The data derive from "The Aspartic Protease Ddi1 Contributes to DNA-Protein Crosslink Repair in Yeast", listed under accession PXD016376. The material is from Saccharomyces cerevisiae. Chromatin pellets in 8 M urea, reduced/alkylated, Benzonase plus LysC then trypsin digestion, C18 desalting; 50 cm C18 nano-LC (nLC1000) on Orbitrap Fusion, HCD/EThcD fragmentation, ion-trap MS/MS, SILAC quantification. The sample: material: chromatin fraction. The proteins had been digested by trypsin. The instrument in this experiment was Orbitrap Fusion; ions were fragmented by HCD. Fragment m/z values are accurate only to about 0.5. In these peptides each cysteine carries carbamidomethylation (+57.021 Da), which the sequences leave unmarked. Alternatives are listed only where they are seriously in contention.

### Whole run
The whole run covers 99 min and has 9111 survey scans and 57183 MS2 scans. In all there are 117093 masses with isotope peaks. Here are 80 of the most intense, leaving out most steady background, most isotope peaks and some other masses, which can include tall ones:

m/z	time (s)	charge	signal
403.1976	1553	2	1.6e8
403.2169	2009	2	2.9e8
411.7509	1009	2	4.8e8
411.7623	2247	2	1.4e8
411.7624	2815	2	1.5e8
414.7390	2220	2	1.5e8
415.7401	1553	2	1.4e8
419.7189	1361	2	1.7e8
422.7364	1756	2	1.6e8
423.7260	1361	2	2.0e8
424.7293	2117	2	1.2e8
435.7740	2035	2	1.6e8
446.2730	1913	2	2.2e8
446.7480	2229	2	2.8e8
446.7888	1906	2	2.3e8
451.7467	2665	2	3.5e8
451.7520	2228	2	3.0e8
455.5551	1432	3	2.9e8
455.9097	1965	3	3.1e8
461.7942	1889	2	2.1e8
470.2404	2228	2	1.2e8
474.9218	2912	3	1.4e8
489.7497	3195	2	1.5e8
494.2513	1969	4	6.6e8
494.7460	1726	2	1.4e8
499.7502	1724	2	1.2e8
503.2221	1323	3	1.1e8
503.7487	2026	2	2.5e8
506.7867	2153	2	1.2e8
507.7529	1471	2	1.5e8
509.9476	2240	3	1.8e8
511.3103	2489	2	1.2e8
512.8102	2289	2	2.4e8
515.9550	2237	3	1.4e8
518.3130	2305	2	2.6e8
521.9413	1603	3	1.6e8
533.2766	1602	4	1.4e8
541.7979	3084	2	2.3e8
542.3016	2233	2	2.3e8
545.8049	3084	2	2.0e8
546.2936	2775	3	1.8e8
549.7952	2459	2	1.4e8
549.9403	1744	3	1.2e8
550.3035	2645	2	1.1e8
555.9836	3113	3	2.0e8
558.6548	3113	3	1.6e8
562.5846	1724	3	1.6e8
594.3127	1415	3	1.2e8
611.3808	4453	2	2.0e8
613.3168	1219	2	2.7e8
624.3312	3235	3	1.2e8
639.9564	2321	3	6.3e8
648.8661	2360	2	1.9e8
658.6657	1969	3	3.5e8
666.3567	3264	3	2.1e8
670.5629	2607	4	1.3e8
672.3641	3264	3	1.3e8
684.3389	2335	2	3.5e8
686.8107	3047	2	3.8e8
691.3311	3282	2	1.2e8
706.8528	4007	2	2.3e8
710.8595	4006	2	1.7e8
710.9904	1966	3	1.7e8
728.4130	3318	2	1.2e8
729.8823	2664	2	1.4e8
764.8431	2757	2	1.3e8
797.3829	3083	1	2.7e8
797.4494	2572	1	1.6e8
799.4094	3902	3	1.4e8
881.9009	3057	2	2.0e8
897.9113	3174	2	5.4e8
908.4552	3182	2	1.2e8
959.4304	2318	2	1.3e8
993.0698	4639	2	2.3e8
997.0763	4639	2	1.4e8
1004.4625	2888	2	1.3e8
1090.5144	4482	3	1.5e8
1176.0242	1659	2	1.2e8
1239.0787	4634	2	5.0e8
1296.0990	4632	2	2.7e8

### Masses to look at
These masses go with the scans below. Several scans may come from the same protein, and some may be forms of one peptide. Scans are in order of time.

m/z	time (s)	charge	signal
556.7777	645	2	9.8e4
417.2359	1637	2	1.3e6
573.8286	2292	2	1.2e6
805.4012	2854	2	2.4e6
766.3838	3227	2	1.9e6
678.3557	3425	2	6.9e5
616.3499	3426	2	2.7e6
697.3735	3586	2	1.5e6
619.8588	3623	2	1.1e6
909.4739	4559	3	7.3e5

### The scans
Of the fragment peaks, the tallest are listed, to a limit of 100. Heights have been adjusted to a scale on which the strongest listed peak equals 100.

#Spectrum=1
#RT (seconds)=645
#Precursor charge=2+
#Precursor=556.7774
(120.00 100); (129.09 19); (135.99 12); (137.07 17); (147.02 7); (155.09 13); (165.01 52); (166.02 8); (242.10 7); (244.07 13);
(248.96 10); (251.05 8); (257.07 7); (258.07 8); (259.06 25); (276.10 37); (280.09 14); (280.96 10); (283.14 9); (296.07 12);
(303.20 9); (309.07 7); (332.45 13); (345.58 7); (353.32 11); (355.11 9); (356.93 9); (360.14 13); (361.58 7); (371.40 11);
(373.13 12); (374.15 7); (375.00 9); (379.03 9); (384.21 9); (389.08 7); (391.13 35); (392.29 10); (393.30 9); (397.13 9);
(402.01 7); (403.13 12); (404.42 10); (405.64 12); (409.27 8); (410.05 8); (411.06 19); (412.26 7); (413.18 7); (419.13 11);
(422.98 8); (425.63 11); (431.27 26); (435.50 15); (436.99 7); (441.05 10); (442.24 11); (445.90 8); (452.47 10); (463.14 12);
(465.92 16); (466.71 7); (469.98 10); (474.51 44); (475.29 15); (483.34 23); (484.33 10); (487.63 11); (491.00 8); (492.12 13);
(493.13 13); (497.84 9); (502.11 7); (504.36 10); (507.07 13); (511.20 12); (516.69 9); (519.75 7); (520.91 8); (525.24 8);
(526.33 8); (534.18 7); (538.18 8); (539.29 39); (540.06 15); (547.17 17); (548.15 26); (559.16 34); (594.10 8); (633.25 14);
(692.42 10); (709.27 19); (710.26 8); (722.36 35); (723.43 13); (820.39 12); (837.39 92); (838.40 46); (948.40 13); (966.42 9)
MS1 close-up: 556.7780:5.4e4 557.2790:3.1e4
Peptide matches:
1. FQDYQAGRK, almost certain, 99%
Assigned peaks: 129.09 y1-H2O | 135.99 Imm-Y | 147.02 y1 | 258.07 b2-H2O | 259.06 b2-NH3 | 276.10 b2 | 303.20 y2 | 360.14 y3 | 361.58 y6++ | 373.13 b3-H2O | 391.13 b3 | 392.29 b3 isotope | 413.18 y4-H2O | 431.27 y4 | 483.34 y8++ | 559.16 y5 | 722.36 y6 | 723.43 y6 isotope | 820.39 y7-NH3 | 837.39 y7 | 838.40 y7 isotope | 948.40 b8-H2O or y8-NH3 | 966.42 b8

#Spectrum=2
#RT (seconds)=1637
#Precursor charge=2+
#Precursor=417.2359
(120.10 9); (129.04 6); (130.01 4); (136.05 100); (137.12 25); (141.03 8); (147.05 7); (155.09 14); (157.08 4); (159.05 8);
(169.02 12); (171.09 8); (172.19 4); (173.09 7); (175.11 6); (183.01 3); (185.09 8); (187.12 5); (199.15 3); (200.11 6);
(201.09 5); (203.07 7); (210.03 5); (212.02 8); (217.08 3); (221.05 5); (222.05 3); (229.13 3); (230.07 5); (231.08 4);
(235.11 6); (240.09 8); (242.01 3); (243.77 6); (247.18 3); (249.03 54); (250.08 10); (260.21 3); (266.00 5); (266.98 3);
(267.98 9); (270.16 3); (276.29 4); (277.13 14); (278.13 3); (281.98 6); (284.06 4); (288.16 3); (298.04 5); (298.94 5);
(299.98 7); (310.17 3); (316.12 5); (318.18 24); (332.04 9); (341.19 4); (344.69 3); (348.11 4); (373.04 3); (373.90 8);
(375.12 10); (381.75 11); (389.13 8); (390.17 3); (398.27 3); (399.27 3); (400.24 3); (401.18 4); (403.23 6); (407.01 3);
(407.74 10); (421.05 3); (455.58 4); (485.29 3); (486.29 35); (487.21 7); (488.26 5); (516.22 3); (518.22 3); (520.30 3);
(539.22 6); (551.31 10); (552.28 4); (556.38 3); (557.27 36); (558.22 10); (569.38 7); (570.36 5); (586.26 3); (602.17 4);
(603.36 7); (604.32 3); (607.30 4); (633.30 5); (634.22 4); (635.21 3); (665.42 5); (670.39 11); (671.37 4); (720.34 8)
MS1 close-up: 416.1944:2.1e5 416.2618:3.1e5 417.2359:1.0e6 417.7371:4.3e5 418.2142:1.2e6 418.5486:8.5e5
Peptide matches:
1. YLAPAYK[Label:13C(6)15N(2)], almost certain, 99%
Assigned peaks: 155.09 y1 | 249.03 a2 | 277.13 b2 | 318.18 y2 | 348.11 b3 | 389.13 y3 | 390.17 y3 isotope | 486.29 y4 | 487.21 y4 isotope | 516.22 b5 | 557.27 y5 | 558.22 y5 isotope | 670.39 y6 | 671.37 y6 isotope

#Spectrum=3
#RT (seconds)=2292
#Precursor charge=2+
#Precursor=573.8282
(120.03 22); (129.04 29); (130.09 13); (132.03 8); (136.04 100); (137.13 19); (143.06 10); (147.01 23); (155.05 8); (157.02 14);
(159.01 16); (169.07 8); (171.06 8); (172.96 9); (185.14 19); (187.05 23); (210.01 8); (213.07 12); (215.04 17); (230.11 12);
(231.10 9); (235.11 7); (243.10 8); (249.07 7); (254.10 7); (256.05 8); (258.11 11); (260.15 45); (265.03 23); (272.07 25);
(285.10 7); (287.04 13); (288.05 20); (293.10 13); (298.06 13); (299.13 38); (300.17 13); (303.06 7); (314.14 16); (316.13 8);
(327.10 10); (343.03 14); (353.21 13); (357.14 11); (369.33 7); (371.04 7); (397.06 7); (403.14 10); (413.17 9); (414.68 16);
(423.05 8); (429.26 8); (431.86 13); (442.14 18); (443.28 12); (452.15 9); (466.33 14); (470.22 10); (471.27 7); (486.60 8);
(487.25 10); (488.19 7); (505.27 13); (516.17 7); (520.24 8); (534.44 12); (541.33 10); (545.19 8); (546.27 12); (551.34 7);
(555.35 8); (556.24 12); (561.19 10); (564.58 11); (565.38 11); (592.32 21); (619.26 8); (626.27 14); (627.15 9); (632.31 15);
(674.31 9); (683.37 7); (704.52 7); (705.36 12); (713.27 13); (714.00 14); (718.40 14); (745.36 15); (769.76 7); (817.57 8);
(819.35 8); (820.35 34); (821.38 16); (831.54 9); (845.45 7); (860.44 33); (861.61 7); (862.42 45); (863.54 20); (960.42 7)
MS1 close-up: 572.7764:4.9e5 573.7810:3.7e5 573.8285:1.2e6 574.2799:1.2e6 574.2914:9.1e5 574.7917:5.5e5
Peptide matches:
1. VSELVVYTTK[Label:13C(6)15N(2)], almost certain, 98%
Assigned peaks: 136.04 Imm-Y | 155.05 y1 | 159.01 a2 | 169.07 b2-H2O | 187.05 b2 | 256.05 y2 | 288.05 a3 | 298.06 b3-H2O | 316.13 b3 | 357.14 y3 | 429.26 b4 | 520.24 y4 | 619.26 y5 | 718.40 y6 | 831.54 y7 | 960.42 y8

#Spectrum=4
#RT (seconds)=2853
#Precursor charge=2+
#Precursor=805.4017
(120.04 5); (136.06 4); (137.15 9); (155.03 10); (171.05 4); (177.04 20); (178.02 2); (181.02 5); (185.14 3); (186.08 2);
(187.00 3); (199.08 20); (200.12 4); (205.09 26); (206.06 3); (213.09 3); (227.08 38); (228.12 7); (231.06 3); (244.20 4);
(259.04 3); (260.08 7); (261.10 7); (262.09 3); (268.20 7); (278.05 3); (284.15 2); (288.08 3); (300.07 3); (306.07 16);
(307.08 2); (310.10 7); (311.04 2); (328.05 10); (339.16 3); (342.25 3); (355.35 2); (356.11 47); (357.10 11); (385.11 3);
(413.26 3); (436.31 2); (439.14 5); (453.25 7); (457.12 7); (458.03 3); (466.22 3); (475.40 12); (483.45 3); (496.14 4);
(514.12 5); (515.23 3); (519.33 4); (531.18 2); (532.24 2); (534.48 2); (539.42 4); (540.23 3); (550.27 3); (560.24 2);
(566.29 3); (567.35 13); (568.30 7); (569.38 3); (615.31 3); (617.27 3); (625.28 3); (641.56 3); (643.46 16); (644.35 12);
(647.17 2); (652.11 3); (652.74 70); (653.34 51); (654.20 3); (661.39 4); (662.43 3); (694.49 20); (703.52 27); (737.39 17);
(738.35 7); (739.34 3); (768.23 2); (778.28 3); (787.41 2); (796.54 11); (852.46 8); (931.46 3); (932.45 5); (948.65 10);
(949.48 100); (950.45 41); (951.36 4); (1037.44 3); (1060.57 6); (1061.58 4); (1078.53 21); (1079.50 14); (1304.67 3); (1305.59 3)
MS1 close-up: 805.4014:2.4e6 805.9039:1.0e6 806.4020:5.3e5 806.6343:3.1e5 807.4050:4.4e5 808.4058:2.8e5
Peptide matches:
1. GFTPEEPDGLNNALK[Label:13C(6)15N(2)], almost certain, 99%
Assigned peaks: 120.04 Imm-F | 137.15 y1-H2O | 155.03 y1 | 177.04 a2 | 187.00 b2-H2O | 205.09 b2 | 268.20 y2 | 278.05 a3 | 288.08 b3-H2O | 306.07 b3 | 339.16 y3 | 385.11 b4-H2O | 436.31 y4-NH3 | 453.25 y4 | 475.40 y9++ | 514.12 b5-H2O | 532.24 b5 | 550.27 y5-NH3 | 567.35 y5 | 652.74 y12++ | 661.39 b6 | 694.49 y13-H2O++ | 703.52 y13++ | 737.39 y7 | 738.35 y7 isotope | 796.54 p-H2O++ | 852.46 y8 | 931.46 y9-H2O | 932.45 y9-NH3 | 949.48 y9 | 950.45 y9 isotope | 1060.57 y10-H2O | 1078.53 y10 | 1079.50 y10 isotope | 1304.67 y12 | 1305.59 y12 isotope

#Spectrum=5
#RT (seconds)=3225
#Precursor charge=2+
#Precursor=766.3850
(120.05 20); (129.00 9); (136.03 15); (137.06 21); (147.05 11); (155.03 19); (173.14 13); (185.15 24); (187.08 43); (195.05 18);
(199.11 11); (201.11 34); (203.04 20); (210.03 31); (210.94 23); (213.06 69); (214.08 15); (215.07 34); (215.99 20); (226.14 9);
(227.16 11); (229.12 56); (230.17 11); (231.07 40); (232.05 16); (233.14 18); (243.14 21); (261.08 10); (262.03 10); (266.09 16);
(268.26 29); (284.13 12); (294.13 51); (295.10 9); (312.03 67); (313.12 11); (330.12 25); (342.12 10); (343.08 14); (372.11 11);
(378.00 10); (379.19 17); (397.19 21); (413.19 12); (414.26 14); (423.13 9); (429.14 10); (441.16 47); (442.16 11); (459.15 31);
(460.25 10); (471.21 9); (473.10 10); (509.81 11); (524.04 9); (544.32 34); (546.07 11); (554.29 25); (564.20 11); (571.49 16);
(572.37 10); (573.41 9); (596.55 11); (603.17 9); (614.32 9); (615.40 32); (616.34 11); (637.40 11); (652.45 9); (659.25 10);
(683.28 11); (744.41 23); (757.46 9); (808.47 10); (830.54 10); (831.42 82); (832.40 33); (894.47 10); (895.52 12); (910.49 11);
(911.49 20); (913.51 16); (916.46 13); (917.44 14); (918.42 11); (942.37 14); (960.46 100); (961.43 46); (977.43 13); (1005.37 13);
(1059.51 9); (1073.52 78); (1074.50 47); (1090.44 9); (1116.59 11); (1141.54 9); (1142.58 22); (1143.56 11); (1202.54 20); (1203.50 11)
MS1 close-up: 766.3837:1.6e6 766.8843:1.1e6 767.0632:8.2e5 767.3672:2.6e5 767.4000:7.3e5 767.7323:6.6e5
Peptide matches:
1. ETVELESEAFELK[Label:13C(6)15N(2)], almost certain, 99%
Assigned peaks: 120.05 Imm-F | 137.06 y1-H2O | 155.03 y1 | 203.04 a2 | 213.06 b2-H2O | 231.07 b2 | 268.26 y2 | 330.12 b3 | 379.19 y3-H2O | 397.19 y3 | 441.16 b4-H2O | 442.16 b4-H2O isotope | 459.15 b4 | 460.25 b4 isotope | 544.32 y4 | 554.29 b5-H2O | 615.40 y5 | 616.34 y5 isotope | 683.28 b6-H2O | 744.41 y6 | 757.46 p-H2O++ | 831.42 y7 | 832.40 y7 isotope | 917.44 b8 | 960.46 y8 | 961.43 y8 isotope | 1073.52 y9 | 1074.50 y9 isotope | 1202.54 y10 | 1203.50 y10 isotope

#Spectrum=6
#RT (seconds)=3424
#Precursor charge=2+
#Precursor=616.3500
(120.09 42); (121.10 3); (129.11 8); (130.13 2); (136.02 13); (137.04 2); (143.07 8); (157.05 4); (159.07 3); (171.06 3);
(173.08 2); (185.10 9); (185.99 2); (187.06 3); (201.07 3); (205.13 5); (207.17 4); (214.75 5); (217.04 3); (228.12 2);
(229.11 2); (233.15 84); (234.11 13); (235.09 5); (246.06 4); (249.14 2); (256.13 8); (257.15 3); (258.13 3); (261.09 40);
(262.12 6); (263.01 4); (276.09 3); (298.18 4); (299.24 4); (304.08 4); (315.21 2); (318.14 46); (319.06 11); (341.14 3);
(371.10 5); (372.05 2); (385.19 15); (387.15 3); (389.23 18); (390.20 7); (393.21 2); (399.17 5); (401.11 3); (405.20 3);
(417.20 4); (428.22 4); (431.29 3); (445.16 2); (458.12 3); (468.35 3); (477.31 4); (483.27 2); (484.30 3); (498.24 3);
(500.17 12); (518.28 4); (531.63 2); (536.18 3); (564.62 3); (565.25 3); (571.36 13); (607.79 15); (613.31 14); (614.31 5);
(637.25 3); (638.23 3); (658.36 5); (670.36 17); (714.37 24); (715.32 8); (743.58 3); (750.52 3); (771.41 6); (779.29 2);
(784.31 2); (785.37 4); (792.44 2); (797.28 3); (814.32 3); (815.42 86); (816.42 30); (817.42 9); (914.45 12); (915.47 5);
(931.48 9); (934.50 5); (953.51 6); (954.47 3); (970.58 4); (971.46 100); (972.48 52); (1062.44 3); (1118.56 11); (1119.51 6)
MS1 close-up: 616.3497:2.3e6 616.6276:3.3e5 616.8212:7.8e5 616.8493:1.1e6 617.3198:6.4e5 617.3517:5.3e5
Peptide matches:
1. LFGVTTLDSIR[Label:13C(6)15N(4)], almost certain, 99%
Assigned peaks: 120.09 Imm-F | 185.10 y1 | 233.15 a2 | 261.09 b2 | 298.18 y2 | 318.14 b3 | 385.19 y3 | 389.23 a4 | 399.17 b4-H2O | 417.20 b4 | 500.17 y4 | 518.28 b5 | 613.31 y5 | 614.31 y5 isotope | 714.37 y6 | 715.32 y6 isotope | 815.42 y7 | 816.42 y7 isotope | 914.45 y8 | 915.47 y8 isotope | 934.50 b9 | 953.51 y9-H2O | 971.46 y9 | 972.48 y9 isotope | 1118.56 y10 | 1119.51 y10 isotope

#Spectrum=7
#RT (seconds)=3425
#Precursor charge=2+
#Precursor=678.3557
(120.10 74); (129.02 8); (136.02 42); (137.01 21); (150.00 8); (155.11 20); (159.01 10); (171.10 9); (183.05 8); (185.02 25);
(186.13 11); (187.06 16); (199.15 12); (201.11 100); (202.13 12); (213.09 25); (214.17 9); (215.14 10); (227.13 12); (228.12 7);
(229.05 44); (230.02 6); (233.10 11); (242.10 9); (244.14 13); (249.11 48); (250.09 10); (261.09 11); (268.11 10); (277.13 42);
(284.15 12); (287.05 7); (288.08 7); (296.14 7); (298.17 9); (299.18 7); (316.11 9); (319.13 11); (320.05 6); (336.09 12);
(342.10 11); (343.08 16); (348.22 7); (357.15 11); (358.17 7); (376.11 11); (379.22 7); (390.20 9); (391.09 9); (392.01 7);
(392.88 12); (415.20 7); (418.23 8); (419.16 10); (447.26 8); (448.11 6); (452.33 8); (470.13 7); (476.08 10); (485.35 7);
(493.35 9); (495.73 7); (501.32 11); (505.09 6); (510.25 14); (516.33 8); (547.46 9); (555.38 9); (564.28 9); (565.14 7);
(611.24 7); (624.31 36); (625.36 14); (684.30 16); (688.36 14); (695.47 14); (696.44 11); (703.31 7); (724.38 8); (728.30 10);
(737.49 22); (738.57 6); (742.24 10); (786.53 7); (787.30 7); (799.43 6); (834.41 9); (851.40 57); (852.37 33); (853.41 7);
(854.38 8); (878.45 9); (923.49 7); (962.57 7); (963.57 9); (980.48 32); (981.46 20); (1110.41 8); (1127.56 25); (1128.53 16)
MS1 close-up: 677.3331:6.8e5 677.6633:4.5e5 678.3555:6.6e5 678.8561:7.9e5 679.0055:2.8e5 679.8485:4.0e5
Peptide matches:
1. DIFENLNNQLK[Label:13C(6)15N(2)], almost certain, 99%
Assigned peaks: 120.10 Imm-F | 155.11 y1 | 201.11 a2 | 229.05 b2 | 268.11 y2 | 348.22 a3 | 376.11 b3 | 379.22 y3-NH3 | 505.09 b4 | 510.25 y4 | 564.28 y9++ | 624.31 y5 | 625.36 y5 isotope | 737.49 y6 | 738.57 y6 isotope | 834.41 y7-NH3 | 851.40 y7 | 852.37 y7 isotope | 962.57 y8-H2O | 980.48 y8 | 981.46 y8 isotope | 1127.56 y9 | 1128.53 y9 isotope

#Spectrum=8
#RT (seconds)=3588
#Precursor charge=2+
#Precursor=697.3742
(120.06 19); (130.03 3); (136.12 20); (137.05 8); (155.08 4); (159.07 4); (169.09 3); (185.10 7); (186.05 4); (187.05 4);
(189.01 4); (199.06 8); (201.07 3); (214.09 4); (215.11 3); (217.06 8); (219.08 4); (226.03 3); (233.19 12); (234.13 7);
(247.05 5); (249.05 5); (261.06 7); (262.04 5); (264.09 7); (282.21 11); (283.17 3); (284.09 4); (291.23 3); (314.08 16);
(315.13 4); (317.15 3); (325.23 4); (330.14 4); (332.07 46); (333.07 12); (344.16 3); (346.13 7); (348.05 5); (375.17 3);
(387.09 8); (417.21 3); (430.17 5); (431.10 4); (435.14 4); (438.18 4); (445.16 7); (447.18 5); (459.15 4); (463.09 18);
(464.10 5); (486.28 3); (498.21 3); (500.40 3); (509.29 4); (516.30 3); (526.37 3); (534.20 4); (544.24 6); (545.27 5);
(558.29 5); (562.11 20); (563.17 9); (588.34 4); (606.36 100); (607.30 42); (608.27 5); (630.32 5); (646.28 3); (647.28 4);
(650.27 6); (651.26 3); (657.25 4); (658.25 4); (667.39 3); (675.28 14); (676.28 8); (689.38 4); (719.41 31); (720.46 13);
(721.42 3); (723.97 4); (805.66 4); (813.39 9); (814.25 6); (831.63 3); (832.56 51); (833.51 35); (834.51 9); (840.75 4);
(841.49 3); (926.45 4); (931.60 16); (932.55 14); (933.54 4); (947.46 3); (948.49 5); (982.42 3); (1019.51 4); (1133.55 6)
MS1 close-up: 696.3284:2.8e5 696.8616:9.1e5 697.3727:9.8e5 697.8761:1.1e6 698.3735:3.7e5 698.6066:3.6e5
Peptide matches:
1. DTDMVLIPAGVPR[Label:13C(6)15N(4)], almost certain, 99%
Assigned peaks: 185.10 y1 | 189.01 a2 | 199.06 b2-H2O | 217.06 b2 | 282.21 y2 | 314.08 b3-H2O | 332.07 b3 | 435.14 a4 | 438.18 y4 | 445.16 b4-H2O | 463.09 b4 | 464.10 b4 isotope | 509.29 y5 | 534.20 a5 | 544.24 b5-H2O | 562.11 b5 | 563.17 b5 isotope | 588.34 y6-H2O | 606.36 y6 | 607.30 y6 isotope | 647.28 a6 | 657.25 b6-H2O | 675.28 b6 | 719.41 y7 | 720.46 y7 isotope | 832.56 y8 | 833.51 y8 isotope | 931.60 y9

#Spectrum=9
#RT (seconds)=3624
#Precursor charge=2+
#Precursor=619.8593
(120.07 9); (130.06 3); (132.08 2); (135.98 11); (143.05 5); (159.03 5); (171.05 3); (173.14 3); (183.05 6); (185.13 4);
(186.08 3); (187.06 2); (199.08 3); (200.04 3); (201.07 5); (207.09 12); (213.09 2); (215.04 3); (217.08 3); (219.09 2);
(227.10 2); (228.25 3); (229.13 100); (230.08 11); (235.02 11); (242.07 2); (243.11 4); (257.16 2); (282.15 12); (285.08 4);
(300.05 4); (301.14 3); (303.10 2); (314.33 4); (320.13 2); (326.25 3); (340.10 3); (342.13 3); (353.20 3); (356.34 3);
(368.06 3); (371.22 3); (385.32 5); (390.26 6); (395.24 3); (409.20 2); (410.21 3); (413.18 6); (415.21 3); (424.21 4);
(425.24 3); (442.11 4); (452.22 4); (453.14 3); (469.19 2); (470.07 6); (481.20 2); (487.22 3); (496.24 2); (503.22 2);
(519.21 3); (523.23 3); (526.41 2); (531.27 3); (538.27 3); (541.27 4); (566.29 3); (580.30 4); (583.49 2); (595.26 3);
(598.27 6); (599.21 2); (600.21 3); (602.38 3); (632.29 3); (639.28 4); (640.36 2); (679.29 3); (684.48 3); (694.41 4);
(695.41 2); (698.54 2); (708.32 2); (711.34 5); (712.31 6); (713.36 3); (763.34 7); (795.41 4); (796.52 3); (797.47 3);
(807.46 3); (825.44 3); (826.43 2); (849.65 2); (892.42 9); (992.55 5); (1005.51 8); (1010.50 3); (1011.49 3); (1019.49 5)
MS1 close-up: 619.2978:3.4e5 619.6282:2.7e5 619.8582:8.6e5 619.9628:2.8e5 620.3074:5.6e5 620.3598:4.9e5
Peptide matches:
1. VTVLGAGGGIGQPL, almost certain, 99%
Assigned peaks: 132.08 y1 | 173.14 a2 | 183.05 b2-H2O | 201.07 b2 | 229.13 y2 | 282.15 b3-H2O | 300.05 b3 | 340.10 y3-NH3 | 395.24 b4-H2O | 413.18 b4 | 452.22 b5-H2O | 523.23 b6-H2O | 541.27 b6 | 566.29 y6-H2O | 580.30 b7-H2O | 598.27 b7 | 599.21 b7 isotope | 694.41 b9-H2O | 695.41 b9-H2O isotope | 712.31 b9 | 713.36 b9 isotope | 807.46 b10-H2O | 825.44 b10 | 992.55 b12-H2O | 1010.50 b12

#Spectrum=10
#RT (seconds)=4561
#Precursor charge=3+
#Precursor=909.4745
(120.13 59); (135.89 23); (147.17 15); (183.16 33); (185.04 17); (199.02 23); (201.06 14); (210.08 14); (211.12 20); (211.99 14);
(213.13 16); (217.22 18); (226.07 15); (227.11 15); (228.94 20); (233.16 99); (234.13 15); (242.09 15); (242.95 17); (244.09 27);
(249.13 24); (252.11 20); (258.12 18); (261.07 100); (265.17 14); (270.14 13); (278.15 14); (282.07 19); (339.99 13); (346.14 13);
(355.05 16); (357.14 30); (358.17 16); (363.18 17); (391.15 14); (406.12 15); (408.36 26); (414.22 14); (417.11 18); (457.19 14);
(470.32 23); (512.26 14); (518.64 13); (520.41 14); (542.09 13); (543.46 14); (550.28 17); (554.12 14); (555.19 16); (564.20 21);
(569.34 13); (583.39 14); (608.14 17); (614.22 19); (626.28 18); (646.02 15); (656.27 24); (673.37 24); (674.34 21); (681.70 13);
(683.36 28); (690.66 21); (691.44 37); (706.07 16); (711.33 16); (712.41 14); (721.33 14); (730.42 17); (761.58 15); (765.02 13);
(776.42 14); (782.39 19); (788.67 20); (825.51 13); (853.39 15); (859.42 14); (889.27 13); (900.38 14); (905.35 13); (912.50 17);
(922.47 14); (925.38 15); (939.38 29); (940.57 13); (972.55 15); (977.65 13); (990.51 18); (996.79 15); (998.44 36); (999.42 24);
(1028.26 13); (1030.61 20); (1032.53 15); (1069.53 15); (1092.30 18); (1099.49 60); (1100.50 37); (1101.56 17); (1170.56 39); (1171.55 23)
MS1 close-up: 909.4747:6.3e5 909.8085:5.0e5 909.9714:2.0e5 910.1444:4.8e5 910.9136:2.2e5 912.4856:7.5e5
Peptide matches:
1. FIFPATSLLQNNPIATSEVYELMK, almost certain, 99%
Assigned peaks: 120.13 Imm-F | 147.17 y1 | 233.16 a2 | 278.15 y2 | 391.15 y3 | 683.36 y5 | 782.39 y6 | 859.42 b8-H2O | 925.38 y16++ | 972.55 b9-H2O | 990.51 b9 | 998.44 y8 | 999.42 y8 isotope | 1099.49 y9 | 1100.50 y9 isotope | 1170.56 y10 | 1171.55 y10 isotope

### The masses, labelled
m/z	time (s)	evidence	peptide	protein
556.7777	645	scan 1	FQDYQAGRK	NUP116
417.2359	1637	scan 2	YLAPAYK[Label:13C(6)15N(2)]	ATP4
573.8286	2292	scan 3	VSELVVYTTK[Label:13C(6)15N(2)]	THO2
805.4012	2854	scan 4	GFTPEEPDGLNNALK[Label:13C(6)15N(2)]	MDH1
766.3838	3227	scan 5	ETVELESEAFELK[Label:13C(6)15N(2)]	ATP4
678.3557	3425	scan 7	DIFENLNNQLK[Label:13C(6)15N(2)]	RVS161
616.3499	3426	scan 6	LFGVTTLDSIR[Label:13C(6)15N(4)]	MDH1
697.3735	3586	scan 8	DTDMVLIPAGVPR[Label:13C(6)15N(4)]	MDH1
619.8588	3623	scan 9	VTVLGAGGGIGQPL	MDH1
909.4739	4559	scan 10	FIFPATSLLQNNPIATSEVYELMK	THO2

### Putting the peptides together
- Scans 2 and 5: 2 peptides of ATP synthase subunit 4, mitochondrial (ATP4, P05626). These scans cover residues 107-113 and 164-176 of its 244 residues.
- Scans 3 and 10: 2 peptides of THO complex subunit 2 (THO2, P53552). These scans cover residues 580-603 and 683-692 of its 1597 residues.
- Scans 4, 6, 8 and 9: 4 peptides of Malate dehydrogenase, mitochondrial (MDH1, P17505). These scans cover residues 20-33, 72-99 and 161-171 of its 334 residues.